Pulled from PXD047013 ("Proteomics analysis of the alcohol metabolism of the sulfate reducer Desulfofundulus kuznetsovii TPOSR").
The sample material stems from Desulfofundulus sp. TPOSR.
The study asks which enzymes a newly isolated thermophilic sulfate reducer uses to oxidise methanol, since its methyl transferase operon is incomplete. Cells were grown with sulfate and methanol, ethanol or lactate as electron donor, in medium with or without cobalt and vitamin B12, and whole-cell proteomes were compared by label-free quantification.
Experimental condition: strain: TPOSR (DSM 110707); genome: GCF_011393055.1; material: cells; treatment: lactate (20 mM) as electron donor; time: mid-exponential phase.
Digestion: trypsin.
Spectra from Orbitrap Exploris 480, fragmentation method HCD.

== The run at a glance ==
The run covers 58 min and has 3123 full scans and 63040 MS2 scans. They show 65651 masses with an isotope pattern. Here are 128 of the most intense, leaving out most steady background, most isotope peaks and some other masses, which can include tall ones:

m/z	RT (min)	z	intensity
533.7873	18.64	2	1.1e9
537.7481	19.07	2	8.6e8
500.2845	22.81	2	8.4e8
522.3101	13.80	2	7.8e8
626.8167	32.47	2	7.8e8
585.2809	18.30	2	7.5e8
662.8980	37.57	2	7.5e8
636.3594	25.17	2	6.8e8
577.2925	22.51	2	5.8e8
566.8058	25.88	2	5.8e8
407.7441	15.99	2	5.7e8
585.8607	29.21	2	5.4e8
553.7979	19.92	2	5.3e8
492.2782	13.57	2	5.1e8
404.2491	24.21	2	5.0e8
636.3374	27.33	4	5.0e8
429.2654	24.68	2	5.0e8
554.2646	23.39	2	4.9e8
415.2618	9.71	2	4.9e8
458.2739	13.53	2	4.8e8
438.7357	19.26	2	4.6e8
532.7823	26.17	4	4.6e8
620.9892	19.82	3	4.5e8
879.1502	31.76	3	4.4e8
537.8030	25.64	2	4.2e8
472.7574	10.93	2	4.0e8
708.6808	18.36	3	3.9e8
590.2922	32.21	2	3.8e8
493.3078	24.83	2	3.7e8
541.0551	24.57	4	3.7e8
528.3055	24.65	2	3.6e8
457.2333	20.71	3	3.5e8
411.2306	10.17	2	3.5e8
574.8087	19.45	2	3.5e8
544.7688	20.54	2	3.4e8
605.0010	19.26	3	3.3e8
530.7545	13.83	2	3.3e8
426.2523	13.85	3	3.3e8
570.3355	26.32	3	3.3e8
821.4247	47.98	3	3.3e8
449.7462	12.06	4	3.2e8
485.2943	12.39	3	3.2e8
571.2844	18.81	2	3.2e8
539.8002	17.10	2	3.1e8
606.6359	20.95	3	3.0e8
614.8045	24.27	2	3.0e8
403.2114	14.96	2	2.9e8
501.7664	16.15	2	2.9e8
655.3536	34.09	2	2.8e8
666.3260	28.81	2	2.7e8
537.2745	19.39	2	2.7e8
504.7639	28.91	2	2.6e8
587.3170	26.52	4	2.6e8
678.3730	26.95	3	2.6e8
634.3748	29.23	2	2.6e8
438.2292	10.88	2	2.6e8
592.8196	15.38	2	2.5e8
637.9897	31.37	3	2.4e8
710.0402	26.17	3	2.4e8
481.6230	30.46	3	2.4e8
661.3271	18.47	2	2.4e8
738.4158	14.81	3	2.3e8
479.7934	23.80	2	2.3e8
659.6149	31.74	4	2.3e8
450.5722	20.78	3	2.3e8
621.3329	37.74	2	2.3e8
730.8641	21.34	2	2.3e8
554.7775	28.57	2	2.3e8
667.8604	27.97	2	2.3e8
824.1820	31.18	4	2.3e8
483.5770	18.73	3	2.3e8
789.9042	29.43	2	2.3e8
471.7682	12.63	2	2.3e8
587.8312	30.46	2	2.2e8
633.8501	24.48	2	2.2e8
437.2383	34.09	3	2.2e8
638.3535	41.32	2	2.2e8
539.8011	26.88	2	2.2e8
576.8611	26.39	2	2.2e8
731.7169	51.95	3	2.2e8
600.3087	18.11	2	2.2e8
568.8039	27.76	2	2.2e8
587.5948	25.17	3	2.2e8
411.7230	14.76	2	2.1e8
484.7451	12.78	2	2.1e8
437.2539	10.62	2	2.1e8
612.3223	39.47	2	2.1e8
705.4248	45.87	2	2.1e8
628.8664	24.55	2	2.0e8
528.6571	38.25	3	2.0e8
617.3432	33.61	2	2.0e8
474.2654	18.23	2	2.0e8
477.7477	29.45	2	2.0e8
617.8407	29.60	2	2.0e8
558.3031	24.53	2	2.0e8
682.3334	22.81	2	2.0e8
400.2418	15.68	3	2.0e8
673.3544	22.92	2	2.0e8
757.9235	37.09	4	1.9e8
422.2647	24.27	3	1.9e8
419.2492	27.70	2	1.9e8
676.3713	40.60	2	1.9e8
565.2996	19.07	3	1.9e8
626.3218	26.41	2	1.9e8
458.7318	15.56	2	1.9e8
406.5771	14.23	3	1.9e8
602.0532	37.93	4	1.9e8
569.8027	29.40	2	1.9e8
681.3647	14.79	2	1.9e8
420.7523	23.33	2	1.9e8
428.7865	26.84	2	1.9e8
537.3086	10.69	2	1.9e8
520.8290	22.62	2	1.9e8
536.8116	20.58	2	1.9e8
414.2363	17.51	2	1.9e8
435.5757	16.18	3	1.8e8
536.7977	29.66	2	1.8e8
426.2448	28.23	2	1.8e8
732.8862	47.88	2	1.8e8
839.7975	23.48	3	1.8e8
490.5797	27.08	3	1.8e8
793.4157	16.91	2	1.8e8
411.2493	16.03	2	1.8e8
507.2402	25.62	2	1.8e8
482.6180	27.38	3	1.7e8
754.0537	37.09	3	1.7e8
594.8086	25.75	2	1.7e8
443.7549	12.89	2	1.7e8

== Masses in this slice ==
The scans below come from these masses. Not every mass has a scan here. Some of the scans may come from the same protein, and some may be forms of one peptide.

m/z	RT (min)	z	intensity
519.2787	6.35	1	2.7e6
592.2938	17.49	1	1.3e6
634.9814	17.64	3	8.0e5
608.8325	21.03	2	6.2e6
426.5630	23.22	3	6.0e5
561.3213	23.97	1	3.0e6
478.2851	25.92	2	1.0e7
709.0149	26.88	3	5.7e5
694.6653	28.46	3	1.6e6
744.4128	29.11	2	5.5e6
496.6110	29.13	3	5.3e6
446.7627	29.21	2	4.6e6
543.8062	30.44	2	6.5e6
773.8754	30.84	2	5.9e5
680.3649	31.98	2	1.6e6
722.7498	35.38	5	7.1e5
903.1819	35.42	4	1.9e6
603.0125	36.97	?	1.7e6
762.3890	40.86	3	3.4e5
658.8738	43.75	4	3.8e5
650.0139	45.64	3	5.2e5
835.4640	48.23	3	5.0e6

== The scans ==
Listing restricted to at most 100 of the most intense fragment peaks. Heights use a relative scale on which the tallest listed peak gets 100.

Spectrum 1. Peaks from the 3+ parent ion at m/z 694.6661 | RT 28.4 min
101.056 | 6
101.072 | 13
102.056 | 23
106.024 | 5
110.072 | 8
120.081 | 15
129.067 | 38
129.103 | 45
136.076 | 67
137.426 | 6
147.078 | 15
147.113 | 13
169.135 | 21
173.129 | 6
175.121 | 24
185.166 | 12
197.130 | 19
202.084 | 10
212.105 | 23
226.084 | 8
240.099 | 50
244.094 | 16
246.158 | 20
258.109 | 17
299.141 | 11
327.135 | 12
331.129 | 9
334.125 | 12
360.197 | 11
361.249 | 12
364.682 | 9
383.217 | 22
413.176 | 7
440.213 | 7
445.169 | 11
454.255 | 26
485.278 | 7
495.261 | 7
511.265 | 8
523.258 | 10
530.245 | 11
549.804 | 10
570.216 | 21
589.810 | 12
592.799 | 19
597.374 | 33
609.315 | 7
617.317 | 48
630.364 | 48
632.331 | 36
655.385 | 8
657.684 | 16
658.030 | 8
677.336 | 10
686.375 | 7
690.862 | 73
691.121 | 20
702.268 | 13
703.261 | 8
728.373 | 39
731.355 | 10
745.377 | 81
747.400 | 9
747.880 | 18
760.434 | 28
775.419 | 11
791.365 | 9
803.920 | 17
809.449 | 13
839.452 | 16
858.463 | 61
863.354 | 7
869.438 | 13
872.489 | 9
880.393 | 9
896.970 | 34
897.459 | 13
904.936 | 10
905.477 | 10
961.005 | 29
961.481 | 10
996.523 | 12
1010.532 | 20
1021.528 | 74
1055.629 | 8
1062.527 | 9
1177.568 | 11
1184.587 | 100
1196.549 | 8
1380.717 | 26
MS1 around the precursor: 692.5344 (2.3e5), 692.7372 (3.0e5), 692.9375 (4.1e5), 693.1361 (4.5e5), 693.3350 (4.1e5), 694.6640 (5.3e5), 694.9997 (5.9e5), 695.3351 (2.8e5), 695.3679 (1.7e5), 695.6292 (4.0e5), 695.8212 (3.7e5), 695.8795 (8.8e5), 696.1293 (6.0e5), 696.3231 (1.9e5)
Matched peaks: Imm-Q = 101.072, a1 = 102.056, Imm-H = 110.072, Imm-Y = 136.076, internal PV-CO = 169.135, y1 = 175.121, internal PV = 197.130, internal SN = 202.084, internal NP = 212.105, internal NE-H2O = 226.084, b2-H2O = 240.099, internal NE = 244.094, y2 = 246.158, b2 = 258.109, b3-H2O = 327.135, internal SNE = 331.129, y6-NH3²⁺ = 364.682, y3 = 383.217, internal ENPV = 440.213, internal SNEN = 445.169, y4 = 454.255, y8²⁺ = 511.265, internal PVYY = 523.258, b5-H2O = 570.216, y9²⁺ = 592.799, y5 = 617.317, y11²⁺ = 690.862, b6 = 702.268, y6 = 745.377, y12²⁺ = 747.880, y7 = 858.463, y14²⁺ = 869.438, b8-H2O = 880.393, y8 = 1021.528, y9 = 1184.587, y11 = 1380.717
Best candidate: EQSNENPVYYIQYAHAR
How sure: 99%
From: Arginine--tRNA ligase (argS, A0A1M6KBN1, Desulfofundulus thermosubterraneus)

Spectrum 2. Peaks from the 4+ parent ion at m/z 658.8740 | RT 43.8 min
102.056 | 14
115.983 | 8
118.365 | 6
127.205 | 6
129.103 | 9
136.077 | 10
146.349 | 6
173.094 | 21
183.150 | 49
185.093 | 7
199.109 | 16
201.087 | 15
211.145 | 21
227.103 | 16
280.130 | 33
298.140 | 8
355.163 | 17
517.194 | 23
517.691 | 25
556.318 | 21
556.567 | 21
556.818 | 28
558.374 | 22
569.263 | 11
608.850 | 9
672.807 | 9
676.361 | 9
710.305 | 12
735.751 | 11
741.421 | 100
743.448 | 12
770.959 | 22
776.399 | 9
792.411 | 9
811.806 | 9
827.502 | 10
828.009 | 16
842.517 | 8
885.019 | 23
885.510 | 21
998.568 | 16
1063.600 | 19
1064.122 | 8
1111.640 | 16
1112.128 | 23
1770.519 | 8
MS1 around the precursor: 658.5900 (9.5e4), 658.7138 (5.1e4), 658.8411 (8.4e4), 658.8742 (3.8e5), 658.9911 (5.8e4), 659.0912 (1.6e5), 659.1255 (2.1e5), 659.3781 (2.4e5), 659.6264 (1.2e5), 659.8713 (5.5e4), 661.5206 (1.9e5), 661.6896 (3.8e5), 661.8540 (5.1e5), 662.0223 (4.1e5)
Matched peaks: a1 = 102.056, y1-H2O = 129.103, a2 = 173.094, internal PL-CO = 183.150, internal PE-CO = 199.109, b2 = 201.087, internal PL = 211.145, internal PE = 227.103, b3-H2O = 280.130, b3 = 298.140, internal PEQ = 355.163, y10-H2O²⁺ = 556.318, y10-H2O²⁺ 13C = 556.818, y5 = 558.374, internal PEQVD = 569.263, y22⁴⁺ = 608.850, y20³⁺ = 741.421, y14²⁺ = 770.959, y15²⁺ = 827.502, y15²⁺ 13C = 828.009, y16²⁺ = 885.019, y18²⁺ = 998.568, y20²⁺ = 1111.640
Best candidate: EAPLPEQVDLGLLKEEAELALARK
How sure: 90%
From: Arginine--tRNA ligase (argS, A0A1M6KBN1, Desulfofundulus thermosubterraneus)

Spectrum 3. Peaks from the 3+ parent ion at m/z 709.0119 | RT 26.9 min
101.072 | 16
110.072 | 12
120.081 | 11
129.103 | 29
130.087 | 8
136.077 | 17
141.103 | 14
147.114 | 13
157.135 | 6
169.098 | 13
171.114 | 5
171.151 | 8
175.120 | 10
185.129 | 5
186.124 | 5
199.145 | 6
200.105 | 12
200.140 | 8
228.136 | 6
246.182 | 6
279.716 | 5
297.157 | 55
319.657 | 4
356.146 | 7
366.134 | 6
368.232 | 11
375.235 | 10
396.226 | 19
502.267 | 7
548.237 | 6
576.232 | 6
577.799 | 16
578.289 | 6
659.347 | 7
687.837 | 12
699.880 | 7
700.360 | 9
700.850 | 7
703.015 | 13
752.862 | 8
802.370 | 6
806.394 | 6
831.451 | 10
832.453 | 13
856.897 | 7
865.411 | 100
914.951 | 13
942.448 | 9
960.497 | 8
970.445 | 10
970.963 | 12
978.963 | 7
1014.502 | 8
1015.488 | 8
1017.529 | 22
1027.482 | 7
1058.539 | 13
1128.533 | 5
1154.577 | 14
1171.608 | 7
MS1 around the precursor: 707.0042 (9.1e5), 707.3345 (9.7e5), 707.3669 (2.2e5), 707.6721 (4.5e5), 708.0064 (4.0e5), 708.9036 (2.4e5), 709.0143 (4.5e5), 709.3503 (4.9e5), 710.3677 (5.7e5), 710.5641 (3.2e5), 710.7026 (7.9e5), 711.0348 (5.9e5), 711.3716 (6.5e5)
Matched peaks: Imm-Q = 101.072, Imm-H = 110.072, Imm-Y = 136.077, a2 = 141.103, b2 = 169.098, y1 = 175.120, internal AQ = 200.105, internal QV-CO = 200.140, internal QV = 228.136, b3 = 297.157, internal PEE = 356.146, a4 = 368.232, y3 = 375.235, b4 = 396.226, internal PEEGY = 576.232, y10²⁺ = 577.799, y12²⁺ = 687.837, parent-H2O³⁺ = 703.015, y7 = 831.451, y15-NH3²⁺ = 856.897, y15²⁺ = 865.411, y16²⁺ = 914.951, y8 = 960.497, y17-NH3²⁺ = 970.445, y17²⁺ = 978.963, y18²⁺ = 1014.502, y9 = 1017.529, y10 = 1154.577
Best candidate: PAQVPEEGYHGEDIIDTVR
How sure: 99%
From: Arginine--tRNA ligase (argS, A0A1M6KBN1, Desulfofundulus thermosubterraneus)

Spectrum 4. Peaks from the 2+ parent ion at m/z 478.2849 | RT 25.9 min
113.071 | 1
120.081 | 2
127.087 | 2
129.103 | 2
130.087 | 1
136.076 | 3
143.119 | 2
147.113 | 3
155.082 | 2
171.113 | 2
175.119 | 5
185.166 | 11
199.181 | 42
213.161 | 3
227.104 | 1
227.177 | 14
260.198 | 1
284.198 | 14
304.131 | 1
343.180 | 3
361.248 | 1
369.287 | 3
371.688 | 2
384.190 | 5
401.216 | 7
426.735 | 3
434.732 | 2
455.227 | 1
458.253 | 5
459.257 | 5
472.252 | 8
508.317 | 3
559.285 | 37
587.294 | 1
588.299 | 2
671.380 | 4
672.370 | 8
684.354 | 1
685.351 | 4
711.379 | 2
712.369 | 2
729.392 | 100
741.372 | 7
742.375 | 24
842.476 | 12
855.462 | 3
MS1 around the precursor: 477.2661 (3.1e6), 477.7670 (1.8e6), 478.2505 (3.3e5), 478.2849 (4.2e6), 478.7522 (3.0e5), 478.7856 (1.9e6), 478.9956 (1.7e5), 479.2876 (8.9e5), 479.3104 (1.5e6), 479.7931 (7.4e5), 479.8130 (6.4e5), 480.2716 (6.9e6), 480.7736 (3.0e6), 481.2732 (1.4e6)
Matched peaks: internal LG-CO = 143.119, internal LG = 171.113, y1 = 175.119, a2 = 199.181, internal PE = 227.104, b2 = 227.177, b3 = 284.198, y3-NH3 = 384.190, y3 = 401.216, y4-NH3 = 455.227, y4 = 472.252, y5 = 559.285, y6 = 672.370, y7-H2O = 711.379, y7-NH3 = 712.369, y7 = 729.392, y8 = 842.476
Best candidate: LLGLSAPER
How sure: 99%
From: Arginine--tRNA ligase (argS, A0A1M6KBN1, Desulfofundulus thermosubterraneus)
Probable second peptide in the scan: VLGPEPWR, 2+, precursor 477.27. Ions: b2 = 213.161, y3 = 458.253, y4 = 587.294, y5 = 684.354, y6 = 741.372

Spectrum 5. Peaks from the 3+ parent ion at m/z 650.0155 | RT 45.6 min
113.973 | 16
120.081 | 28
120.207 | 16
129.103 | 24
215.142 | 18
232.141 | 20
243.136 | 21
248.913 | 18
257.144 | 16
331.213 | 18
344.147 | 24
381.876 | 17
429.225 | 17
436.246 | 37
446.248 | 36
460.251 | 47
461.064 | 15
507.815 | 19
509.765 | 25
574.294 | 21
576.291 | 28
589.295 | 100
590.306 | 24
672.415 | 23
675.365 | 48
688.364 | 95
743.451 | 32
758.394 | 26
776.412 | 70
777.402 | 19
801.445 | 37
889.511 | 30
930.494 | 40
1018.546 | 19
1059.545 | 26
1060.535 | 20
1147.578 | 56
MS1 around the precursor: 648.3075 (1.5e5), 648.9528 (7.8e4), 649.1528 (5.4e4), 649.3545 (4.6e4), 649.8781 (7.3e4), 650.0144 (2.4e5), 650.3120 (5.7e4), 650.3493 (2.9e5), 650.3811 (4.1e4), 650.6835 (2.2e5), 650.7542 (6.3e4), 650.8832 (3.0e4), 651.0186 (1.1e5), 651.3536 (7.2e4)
Matched peaks: Imm-F = 120.081, internal TL = 215.142, y2 = 232.141, internal LE = 243.136, y3 = 331.213, b4 = 429.225, b8-H2O²⁺ = 436.246, y4 = 460.251, b9²⁺ = 509.765, b10²⁺ = 574.294, b5 = 576.291, y5 = 589.295, b6 = 675.365, y6 = 688.364, b7-H2O = 758.394, b7 = 776.412, y7 = 801.445, y8 = 930.494, b9 = 1018.546, y9 = 1059.545, b10 = 1147.578
Best candidate: RSGQFVTLEELVEEVGR
How sure: 99%
From: Arginine--tRNA ligase (argS, A0A1M6KBN1, Desulfofundulus thermosubterraneus)

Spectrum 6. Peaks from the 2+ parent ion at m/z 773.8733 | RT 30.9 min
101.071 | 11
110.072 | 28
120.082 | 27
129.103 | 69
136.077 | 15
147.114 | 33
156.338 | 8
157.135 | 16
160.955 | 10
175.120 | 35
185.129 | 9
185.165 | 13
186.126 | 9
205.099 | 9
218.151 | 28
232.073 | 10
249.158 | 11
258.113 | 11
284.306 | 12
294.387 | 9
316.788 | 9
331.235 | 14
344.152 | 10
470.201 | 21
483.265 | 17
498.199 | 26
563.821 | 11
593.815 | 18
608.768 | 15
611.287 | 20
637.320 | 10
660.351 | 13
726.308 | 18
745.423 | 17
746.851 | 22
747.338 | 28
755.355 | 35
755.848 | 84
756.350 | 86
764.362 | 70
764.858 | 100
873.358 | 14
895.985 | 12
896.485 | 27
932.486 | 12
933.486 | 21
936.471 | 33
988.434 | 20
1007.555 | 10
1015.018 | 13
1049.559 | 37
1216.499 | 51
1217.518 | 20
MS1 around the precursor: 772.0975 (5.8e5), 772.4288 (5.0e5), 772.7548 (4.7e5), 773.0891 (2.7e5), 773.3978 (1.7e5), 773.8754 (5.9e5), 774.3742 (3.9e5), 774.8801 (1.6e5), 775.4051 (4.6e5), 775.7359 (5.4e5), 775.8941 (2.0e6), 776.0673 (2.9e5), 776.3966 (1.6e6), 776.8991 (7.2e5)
Matched peaks: Imm-H = 110.072, Imm-F = 120.082, y1-H2O = 129.103, y1 = 147.114, y2 = 218.151, y3 = 331.235, a5 = 470.201, b5 = 498.199, y10²⁺ = 593.815, b11²⁺ = 608.768, b6 = 611.287, y11²⁺ = 637.320, b7 = 726.308, parent-H2O²⁺ = 764.858, y8 = 936.471, y9 = 1049.559, b11 = 1216.499
Best candidate: SADSHLDFDLDLAK
How sure: 99%
From: Arginine--tRNA ligase (argS, A0A1M6KBN1, Desulfofundulus thermosubterraneus)

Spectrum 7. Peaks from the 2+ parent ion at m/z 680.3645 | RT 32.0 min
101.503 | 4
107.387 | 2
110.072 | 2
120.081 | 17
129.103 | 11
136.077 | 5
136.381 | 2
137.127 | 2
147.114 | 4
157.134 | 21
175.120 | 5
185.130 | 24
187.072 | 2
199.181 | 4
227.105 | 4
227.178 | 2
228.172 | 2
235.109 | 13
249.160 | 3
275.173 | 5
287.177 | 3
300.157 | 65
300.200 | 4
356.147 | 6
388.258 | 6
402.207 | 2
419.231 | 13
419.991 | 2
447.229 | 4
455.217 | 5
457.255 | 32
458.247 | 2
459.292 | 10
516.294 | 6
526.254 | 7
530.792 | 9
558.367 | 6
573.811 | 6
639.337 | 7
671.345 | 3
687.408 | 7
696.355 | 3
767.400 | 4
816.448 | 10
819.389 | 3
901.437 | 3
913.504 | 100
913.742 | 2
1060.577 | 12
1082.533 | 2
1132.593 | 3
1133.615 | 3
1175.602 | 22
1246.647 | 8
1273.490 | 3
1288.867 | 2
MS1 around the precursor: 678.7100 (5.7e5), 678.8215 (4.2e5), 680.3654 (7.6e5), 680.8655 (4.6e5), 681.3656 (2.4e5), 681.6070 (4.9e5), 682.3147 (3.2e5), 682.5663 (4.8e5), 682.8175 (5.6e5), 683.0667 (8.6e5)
Matched peaks: Imm-F = 120.081, y1-H2O = 129.103, y1 = 147.114, a2 = 157.134, b2 = 185.130, internal AD = 187.072, internal PE = 227.105, y3 = 275.173, b3 = 300.157, internal PEE = 356.147, y4 = 388.258, a4 = 419.231, b4 = 447.229, internal PEEV = 455.217, y9²⁺ = 457.255, y5 = 459.292, internal PEEVA = 526.254, y10²⁺ = 530.792, y6 = 558.367, internal PEEVAL = 639.337, y7 = 687.408, y8 = 816.448, b8 = 901.437, y9 = 913.504, y10 = 1060.577, y11 = 1175.602, y12 = 1246.647
Best candidate: LADFPEEVALGAK
How sure: 99%
From: Arginine--tRNA ligase (argS, A0A1M6KBN1, Desulfofundulus thermosubterraneus)

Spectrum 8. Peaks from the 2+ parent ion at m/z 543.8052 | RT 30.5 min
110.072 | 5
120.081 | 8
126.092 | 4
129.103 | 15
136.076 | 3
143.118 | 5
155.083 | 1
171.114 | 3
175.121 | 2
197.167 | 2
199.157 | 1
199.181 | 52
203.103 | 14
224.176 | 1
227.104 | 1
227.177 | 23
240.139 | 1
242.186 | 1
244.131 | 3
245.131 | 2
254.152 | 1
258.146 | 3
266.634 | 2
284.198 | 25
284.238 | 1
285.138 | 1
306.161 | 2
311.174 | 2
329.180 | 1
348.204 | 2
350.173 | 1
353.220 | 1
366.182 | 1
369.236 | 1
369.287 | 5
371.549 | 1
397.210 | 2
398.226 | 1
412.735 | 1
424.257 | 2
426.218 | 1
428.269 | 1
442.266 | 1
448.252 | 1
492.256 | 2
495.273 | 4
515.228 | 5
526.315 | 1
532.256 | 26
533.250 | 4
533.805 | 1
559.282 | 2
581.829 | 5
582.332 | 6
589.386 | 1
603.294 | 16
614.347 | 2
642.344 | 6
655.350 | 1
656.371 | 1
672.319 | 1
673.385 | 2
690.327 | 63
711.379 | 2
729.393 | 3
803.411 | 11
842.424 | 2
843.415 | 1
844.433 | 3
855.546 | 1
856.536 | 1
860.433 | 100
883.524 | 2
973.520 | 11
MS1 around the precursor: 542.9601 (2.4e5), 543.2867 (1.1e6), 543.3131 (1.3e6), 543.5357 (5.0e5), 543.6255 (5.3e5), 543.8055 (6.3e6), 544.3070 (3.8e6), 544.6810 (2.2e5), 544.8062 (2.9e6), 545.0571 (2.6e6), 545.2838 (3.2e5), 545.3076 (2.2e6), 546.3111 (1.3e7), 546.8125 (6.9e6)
Against scan 4, the neutral mass is about 131.04 Da heavier. Recurring here: scan 4's b2 and b3. Shifted by that mass: scan 4's y1 to 306.161 (y2 here), y3 to 532.256 (y4 here), y4 to 603.294 (y5 here), y5 to 690.327 (y6 here), y6 to 803.411 (y7 here).
Matched peaks: internal LG-CO = 143.118, internal LG = 171.114, a2 = 199.181, internal PE = 227.104, b2 = 227.177, internal GLS = 258.146, b3 = 284.198, y2 = 306.161, internal GLSA = 329.180, y4-NH3 = 515.228, y4 = 532.256, y5 = 603.294, y6-H2O = 672.319, y6 = 690.327, y7 = 803.411, y8-H2O = 842.424, y8 = 860.433, y9 = 973.520
Best candidate: LLGLSAPERM
How sure: 99%
From: Arginine--tRNA ligase (argS, A0A1M6KBN1, Desulfofundulus thermosubterraneus)

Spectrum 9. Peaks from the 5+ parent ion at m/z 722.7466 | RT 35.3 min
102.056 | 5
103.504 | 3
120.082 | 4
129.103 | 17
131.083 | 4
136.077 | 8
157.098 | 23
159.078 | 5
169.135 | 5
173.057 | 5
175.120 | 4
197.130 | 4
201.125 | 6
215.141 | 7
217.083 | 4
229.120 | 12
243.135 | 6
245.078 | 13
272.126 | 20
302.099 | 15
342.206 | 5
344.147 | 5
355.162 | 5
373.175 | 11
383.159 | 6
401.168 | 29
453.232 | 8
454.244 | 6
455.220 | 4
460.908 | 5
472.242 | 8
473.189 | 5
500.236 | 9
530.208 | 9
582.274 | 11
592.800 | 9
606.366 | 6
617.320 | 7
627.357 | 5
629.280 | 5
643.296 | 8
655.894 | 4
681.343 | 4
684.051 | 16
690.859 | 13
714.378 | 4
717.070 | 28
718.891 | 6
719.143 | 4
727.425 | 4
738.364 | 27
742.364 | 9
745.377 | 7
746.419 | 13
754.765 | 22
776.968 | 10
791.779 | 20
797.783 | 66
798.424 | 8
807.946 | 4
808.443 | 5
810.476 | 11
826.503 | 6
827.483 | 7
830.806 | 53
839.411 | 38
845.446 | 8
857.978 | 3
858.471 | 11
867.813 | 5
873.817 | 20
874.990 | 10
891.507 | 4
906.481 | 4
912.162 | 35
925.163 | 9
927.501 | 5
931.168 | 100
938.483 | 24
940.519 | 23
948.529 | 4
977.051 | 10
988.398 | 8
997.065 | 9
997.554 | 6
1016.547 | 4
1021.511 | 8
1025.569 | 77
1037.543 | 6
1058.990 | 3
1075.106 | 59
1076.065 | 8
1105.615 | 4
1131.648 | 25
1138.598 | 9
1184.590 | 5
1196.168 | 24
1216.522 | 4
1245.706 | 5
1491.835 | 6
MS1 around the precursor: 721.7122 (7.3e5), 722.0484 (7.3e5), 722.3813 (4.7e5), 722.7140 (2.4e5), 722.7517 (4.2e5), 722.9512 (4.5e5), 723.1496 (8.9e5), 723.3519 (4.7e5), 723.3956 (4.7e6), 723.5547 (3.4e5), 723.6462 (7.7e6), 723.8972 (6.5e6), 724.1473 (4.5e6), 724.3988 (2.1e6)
Relative to scan 1, this peptide measures about 1527.72 Da heavier. Shared peaks include that scan's y1, y5, y6, y7, y8, y9, y9²⁺ and y11²⁺.
Matched peaks: Imm-E = 102.056, Imm-F = 120.082, a2 = 131.083, Imm-Y = 136.077, b2 = 159.078, y1 = 175.120, y11³⁺ = 460.908, y9²⁺ = 592.800, y5 = 617.320, y11²⁺ = 690.859, parent-H2O⁵⁺ = 719.143, y6 = 745.377, y7 = 858.471, b9 = 988.398, y8 = 1021.511, y9 = 1184.590, b11 = 1216.522
Best candidate: SADSHLDFDLDLAKEQSNENPVYYIQYAHAR
How sure: 90%
From: Arginine--tRNA ligase (argS, A0A1M6KBN1, Desulfofundulus thermosubterraneus)

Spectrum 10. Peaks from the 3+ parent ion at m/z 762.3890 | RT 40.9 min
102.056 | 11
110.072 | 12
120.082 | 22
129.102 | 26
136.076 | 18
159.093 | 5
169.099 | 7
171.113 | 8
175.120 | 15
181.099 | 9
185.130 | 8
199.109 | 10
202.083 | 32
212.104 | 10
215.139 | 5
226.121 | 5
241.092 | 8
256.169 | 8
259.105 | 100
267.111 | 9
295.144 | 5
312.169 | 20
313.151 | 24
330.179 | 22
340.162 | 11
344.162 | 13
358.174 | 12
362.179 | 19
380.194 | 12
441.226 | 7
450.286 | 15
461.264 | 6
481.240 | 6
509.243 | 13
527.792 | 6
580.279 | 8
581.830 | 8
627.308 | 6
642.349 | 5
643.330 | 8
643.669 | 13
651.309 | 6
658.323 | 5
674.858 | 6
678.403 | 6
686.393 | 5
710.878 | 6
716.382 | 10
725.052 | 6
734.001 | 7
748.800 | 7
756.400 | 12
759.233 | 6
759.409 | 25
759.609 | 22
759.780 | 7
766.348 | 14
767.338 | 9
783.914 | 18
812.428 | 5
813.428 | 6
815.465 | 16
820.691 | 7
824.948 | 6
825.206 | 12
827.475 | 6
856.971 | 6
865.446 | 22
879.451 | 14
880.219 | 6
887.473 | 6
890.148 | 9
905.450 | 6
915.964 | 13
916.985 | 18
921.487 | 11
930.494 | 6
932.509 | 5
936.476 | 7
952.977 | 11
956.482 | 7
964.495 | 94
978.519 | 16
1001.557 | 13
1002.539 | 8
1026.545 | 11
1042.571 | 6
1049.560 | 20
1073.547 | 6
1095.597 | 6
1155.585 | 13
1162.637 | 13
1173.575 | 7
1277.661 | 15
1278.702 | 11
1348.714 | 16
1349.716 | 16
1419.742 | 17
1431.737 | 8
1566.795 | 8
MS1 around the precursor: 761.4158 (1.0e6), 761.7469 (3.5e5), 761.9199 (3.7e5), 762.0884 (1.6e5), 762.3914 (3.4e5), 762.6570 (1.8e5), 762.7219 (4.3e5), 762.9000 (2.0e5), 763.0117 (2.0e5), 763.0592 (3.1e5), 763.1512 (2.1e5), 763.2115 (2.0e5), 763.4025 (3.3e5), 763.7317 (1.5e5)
Matched peaks: Imm-H = 110.072, Imm-F = 120.082, Imm-Y = 136.076, internal PT-CO = 171.113, y1 = 175.120, internal PT-H2O = 181.099, internal IA = 185.130, internal PT = 199.109, b2 = 202.083, b3-H2O = 241.092, b3 = 259.105, a4 = 330.179, b4-H2O = 340.162, b4 = 358.174, y3 = 450.286, internal PTYF = 509.243, internal PTYFA = 580.279, y9²⁺ = 581.830, y11²⁺ = 674.858, y5 = 678.403, y13²⁺ = 783.914, y6 = 815.465, y14²⁺ = 865.446, y15²⁺ = 915.964, y16²⁺ = 964.495, y7 = 978.519, y8 = 1049.560, y9 = 1162.637, y10 = 1277.661, y11 = 1348.714, y11 13C = 1349.716, y12 = 1419.742, y13 = 1566.795
Best candidate: SNGVPTYFAADIAYHLDKFR
How sure: 99%
From: Arginine--tRNA ligase (argS, A0A1M6KBN1, Desulfofundulus thermosubterraneus)

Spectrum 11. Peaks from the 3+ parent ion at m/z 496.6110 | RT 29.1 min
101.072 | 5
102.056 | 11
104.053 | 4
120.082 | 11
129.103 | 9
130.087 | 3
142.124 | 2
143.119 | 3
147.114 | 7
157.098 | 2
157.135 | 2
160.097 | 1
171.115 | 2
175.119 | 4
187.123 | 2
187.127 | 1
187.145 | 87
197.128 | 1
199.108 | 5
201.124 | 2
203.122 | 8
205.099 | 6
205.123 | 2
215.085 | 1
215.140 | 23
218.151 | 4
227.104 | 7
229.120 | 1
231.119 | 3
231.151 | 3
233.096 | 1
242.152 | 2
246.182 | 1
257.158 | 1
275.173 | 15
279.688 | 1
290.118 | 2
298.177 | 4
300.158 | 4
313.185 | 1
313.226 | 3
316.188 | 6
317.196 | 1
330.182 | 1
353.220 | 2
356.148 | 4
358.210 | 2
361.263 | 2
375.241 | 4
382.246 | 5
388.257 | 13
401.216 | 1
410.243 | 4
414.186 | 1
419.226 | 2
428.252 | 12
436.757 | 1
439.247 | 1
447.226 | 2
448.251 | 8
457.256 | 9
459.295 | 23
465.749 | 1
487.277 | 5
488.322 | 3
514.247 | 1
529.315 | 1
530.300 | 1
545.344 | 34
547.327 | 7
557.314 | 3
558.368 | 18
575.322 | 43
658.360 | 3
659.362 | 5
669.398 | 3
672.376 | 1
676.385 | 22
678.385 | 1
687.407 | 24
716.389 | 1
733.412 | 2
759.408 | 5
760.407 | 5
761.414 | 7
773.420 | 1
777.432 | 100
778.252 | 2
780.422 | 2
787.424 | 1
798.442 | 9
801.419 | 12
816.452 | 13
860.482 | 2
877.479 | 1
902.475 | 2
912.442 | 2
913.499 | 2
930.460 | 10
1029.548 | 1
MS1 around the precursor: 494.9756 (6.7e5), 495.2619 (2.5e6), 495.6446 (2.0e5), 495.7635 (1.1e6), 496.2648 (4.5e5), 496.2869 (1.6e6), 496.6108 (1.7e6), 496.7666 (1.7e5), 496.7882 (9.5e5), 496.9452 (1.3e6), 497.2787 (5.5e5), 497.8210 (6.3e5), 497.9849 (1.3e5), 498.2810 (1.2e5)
Against scan 7, the neutral mass is about 128.10 Da heavier. Shared peaks include that scan's y3, y4, y5, y6, y7, y8, y9 and y9²⁺. Shifted by that mass: that scan's b2 to 313.226 (b3 here), b3 to 428.252 (b4 here), b4 to 575.322 (b5 here).
Matched peaks: Imm-E = 102.056, Imm-F = 120.082, y1-H2O = 129.103, y1-NH3 = 130.087, y1 = 147.114, y2-NH3 = 201.124, y2 = 218.151, internal ALG = 242.152, y3 = 275.173, y6²⁺ = 279.688, internal LAD = 300.158, b3 = 313.226, internal PEE = 356.148, y4 = 388.257, b7²⁺ = 401.216, b4-H2O = 410.243, b4 = 428.252, y9-H2O²⁺ = 448.251, y9²⁺ = 457.256, y5 = 459.295, a5 = 547.327, b5-H2O = 557.314, y6 = 558.368, b5 = 575.322, y7-H2O = 669.398, b6 = 672.376, y7 = 687.407, a7 = 773.420, y8-H2O = 798.442, b7 = 801.419, y8 = 816.452, y9 = 913.499, b8 = 930.460
Best candidate: KLADFPEEVALGAK
How sure: 99%
From: Arginine--tRNA ligase (argS, A0A1M6KBN1, Desulfofundulus thermosubterraneus)
Probable second peptide in the scan: TITMGISLR, 2+, precursor 496.29. Ions: y1 = 175.119, b2 = 215.140, b3 = 316.188, b4 = 447.226, y4 = 488.322, y5 = 545.344, y6 = 676.385, y7 = 777.432

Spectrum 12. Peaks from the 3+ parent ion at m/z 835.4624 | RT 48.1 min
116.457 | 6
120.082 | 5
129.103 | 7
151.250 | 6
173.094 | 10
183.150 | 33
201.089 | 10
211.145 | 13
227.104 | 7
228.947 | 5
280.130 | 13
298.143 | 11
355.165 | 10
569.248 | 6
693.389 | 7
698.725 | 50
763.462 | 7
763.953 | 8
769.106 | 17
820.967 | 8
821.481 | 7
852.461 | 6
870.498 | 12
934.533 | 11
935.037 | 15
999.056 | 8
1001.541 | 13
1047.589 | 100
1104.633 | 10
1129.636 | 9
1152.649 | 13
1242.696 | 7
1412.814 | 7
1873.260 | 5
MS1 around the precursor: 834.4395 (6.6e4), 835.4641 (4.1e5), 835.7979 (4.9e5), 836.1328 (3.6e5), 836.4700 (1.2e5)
Compared with scan 2, this peptide measures about 128.10 Da lighter. Recurring here: scan 2's b2 and b3. Shifted by that mass, divided by the ion's charge: that scan's y15²⁺ to 763.462 (y14²⁺ here), y16²⁺ to 820.967 (y15²⁺ here), y18²⁺ to 934.533 (y17²⁺ here), y20²⁺ to 1047.589 (y19²⁺ here).
Matched peaks: a2 = 173.094, internal PL-CO = 183.150, b2 = 201.089, internal PL = 211.145, internal PE = 227.104, b3-H2O = 280.130, b3 = 298.143, internal PEQ = 355.165, y14²⁺ = 763.462, y15²⁺ = 820.967, y16²⁺ = 870.498, y17²⁺ = 934.533, y17²⁺ 13C = 935.037, y18²⁺ = 999.056, y9 = 1001.541, y19²⁺ = 1047.589, y10 = 1129.636, y21²⁺ = 1152.649, y11 = 1242.696, y13 = 1412.814
Best candidate: EAPLPEQVDLGLLKEEAELALAR
How sure: 99%
From: Arginine--tRNA ligase (argS, A0A1M6KBN1, Desulfofundulus thermosubterraneus)

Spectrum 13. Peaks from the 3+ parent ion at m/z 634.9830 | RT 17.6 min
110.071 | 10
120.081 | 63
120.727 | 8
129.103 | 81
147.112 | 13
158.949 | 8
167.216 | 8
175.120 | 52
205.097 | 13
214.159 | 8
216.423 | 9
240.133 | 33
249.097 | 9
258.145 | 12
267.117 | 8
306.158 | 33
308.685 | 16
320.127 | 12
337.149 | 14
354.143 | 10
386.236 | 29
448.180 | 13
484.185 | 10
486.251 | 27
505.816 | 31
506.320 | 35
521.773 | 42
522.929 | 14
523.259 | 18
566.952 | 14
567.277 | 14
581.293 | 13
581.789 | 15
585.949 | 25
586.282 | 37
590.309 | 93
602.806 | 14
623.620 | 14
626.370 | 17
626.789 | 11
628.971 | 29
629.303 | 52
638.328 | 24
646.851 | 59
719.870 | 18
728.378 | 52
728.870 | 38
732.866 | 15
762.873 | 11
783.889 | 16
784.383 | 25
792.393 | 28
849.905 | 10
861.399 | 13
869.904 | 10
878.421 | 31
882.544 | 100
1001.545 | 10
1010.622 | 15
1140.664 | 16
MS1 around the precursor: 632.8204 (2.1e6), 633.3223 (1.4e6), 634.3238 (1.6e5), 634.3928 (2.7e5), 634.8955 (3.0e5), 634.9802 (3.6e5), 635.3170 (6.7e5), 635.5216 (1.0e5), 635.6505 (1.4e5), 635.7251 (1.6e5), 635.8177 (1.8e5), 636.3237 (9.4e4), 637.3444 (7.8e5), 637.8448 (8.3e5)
Matched peaks: Imm-H = 110.071, Imm-F = 120.081, y1 = 175.120, b2 = 205.097, internal HAP = 306.158, y4²⁺ = 308.685, b3 = 320.127, b4 = 448.180, y7²⁺ = 486.251, y8²⁺ = 521.773, y13³⁺ = 566.952, y9-H2O²⁺ = 581.293, y9-NH3²⁺ = 581.789, y9²⁺ = 590.309, parent-H2O³⁺ = 628.971, parent-NH3³⁺ = 629.303, y10-NH3²⁺ = 638.328, y10²⁺ = 646.851, y11-NH3²⁺ = 719.870, y11²⁺ = 728.378, y12-NH3²⁺ = 783.889, y12-NH3²⁺ 13C = 784.383, y12²⁺ = 792.393, y13²⁺ = 849.905, b7 = 861.399, y14-NH3²⁺ = 869.904, y14²⁺ = 878.421
Best candidate: FGDQYLHAPED(me)ERRR
How sure: 65%
Other possibilities: FGDQYLHAPE(me)DERRR [20%]; anything else [15%]
Localization is not certain.
From: Arginine--tRNA ligase (argS, A0A1M6KBN1, Desulfofundulus thermosubterraneus)

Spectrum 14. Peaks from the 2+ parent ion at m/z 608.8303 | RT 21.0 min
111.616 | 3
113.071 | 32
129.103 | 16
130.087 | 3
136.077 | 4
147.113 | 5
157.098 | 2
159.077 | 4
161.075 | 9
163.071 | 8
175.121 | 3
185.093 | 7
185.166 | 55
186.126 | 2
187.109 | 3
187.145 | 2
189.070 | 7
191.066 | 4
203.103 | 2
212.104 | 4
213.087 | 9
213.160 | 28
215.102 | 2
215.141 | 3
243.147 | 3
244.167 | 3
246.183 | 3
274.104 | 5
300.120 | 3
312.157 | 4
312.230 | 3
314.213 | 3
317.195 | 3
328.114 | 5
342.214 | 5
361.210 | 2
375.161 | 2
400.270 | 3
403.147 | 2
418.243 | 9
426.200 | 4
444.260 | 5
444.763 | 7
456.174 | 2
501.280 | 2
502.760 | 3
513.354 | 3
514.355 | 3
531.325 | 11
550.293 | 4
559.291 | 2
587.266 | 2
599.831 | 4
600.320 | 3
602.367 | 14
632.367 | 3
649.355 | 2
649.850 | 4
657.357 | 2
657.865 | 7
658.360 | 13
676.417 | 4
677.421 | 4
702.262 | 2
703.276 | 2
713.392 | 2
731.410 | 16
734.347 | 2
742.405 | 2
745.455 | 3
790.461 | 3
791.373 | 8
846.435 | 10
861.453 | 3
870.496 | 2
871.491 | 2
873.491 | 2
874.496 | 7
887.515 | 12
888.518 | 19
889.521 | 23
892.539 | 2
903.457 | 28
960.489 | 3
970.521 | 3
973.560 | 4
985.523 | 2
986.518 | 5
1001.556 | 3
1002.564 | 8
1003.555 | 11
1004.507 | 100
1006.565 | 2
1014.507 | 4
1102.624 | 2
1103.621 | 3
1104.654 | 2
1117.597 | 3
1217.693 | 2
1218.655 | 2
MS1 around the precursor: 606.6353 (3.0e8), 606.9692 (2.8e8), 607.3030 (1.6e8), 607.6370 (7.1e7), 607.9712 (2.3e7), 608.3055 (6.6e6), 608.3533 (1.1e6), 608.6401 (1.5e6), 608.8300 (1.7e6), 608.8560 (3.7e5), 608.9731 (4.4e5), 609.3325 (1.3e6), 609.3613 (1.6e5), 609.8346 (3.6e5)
Matched peaks: internal TG = 159.077, y1 = 175.121, a2 = 185.166, internal IT-CO = 187.145, b2 = 213.160, internal IT = 215.141, internal TGD = 274.104, b3 = 314.213, y3 = 317.195, internal TGDE = 403.147, y4 = 418.243, y10²⁺ = 502.760, y5 = 531.325, y11-H2O²⁺ = 550.293, y11²⁺ = 559.291, parent-H2O²⁺ = 599.831, parent-NH3²⁺ = 600.320, y6 = 602.367, y7-H2O = 713.392, y7 = 731.410, y8 = 846.435, y9 = 903.457, y10 = 1004.507, y11 = 1117.597
Best candidate: VITGDEALTAAR
How sure: 90%
From: Arginine--tRNA ligase (argS, A0A1M6KBN1, Desulfofundulus thermosubterraneus)

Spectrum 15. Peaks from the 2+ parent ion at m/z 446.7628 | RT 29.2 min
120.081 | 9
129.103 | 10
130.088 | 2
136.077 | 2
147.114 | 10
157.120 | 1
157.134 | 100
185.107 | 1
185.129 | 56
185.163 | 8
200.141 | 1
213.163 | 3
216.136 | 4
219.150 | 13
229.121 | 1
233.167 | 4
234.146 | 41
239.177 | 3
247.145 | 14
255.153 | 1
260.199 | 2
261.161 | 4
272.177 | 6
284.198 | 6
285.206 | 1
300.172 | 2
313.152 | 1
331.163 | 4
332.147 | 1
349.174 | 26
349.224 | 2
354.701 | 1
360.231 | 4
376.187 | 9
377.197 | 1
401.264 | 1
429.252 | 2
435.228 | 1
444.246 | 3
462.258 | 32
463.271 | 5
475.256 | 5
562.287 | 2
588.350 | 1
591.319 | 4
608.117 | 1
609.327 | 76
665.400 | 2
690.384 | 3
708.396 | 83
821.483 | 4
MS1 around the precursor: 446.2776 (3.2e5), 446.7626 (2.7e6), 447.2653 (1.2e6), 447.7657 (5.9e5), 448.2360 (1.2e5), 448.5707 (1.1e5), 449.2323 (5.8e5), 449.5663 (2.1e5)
Matched peaks: y1-H2O = 129.103, y1-NH3 = 130.088, Imm-Y = 136.077, y1 = 147.114, a2 = 157.134, b2 = 185.129, y2 = 260.199, b3 = 284.198, y6²⁺ = 354.701, b5 = 562.287, y5-H2O = 591.319, y5 = 609.327, y6-H2O = 690.384, y6 = 708.396, y7 = 821.483
Best candidate: ALVDYALK
How sure: 98%
From: Arginine--tRNA ligase (argS, A0A1M6KBN1, Desulfofundulus thermosubterraneus)

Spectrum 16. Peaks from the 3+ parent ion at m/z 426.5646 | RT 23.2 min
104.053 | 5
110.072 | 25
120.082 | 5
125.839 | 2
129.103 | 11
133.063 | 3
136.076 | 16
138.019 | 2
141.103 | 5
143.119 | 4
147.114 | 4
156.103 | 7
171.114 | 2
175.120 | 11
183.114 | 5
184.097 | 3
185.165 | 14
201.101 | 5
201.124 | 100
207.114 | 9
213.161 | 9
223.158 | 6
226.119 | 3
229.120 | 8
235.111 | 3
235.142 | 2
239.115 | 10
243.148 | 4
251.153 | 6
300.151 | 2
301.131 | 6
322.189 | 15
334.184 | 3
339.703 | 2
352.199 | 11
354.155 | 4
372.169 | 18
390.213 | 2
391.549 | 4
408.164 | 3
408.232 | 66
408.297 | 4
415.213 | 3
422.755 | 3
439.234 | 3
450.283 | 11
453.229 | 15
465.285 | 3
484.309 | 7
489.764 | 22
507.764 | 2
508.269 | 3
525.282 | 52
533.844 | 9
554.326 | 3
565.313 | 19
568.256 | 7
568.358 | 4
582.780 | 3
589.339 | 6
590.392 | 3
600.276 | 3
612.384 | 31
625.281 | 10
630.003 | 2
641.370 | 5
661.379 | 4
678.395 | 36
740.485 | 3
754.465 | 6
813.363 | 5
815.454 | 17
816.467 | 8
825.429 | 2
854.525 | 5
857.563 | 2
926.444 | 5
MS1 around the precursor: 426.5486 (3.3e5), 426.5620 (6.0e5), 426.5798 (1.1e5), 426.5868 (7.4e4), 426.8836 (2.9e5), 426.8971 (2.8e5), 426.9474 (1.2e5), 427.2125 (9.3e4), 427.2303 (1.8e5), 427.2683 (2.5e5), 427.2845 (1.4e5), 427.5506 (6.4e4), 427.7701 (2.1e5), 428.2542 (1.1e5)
Compared with scan 10, the neutral mass is about 1007.47 Da lighter. Shared peaks include that scan's y1, y3, y5 and y6.
Matched peaks: Imm-H = 110.072, Imm-F = 120.082, Imm-Y = 136.076, y1 = 175.120, a2 = 201.124, internal AY-CO = 207.114, internal HL-CO = 223.158, b2 = 229.120, internal AY = 235.111, internal HL = 251.153, internal YH = 301.131, y2 = 322.189, y5²⁺ = 339.703, internal AYH = 372.169, y6²⁺ = 408.232, y3 = 450.283, y7²⁺ = 489.764, y8²⁺ = 525.282, y4 = 565.313, b5 = 600.276, y5-NH3 = 661.379, y5 = 678.395, y6 = 815.454
Best candidate: DIAYHLDKFR
How sure: 90%
From: Arginine--tRNA ligase (argS, A0A1M6KBN1, Desulfofundulus thermosubterraneus)

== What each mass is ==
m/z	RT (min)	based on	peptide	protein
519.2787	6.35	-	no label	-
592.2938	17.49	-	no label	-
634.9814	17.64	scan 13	FGDQYLHAPED(me)ERRR (site uncertain)	argS
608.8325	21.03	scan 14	VITGDEALTAAR	argS
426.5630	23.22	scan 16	DIAYHLDKFR	argS
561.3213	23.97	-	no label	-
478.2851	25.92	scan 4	LLGLSAPER	argS
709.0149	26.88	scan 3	PAQVPEEGYHGEDIIDTVR	argS
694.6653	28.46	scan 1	EQSNENPVYYIQYAHAR	argS
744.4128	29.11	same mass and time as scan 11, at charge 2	KLADFPEEVALGAK	argS
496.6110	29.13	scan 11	KLADFPEEVALGAK	argS
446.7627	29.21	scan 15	ALVDYALK	argS
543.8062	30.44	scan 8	LLGLSAPERM	argS
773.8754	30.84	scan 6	SADSHLDFDLDLAK	argS
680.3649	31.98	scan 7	LADFPEEVALGAK	argS
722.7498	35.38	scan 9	SADSHLDFDLDLAKEQSNENPVYYIQYAHAR	argS
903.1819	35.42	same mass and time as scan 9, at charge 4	SADSHLDFDLDLAKEQSNENPVYYIQYAHAR	argS
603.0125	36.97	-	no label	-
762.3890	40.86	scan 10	SNGVPTYFAADIAYHLDKFR	argS
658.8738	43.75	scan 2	EAPLPEQVDLGLLKEEAELALARK	argS
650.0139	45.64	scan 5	RSGQFVTLEELVEEVGR	argS
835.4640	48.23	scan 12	EAPLPEQVDLGLLKEEAELALAR	argS

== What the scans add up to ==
- Scans 1, 2, 3, 4, 5, 6, 7, 8, 9, 10, 11, 12, 13, 14, 15 and 16: 16 peptides of Arginine--tRNA ligase (argS, A0A1M6KBN1, Desulfofundulus thermosubterraneus). These scans cover residues 198-216, 222-244, 314-333, 390-406, 417-447, 458-494, 521-532 and 549-558 of its 558 residues.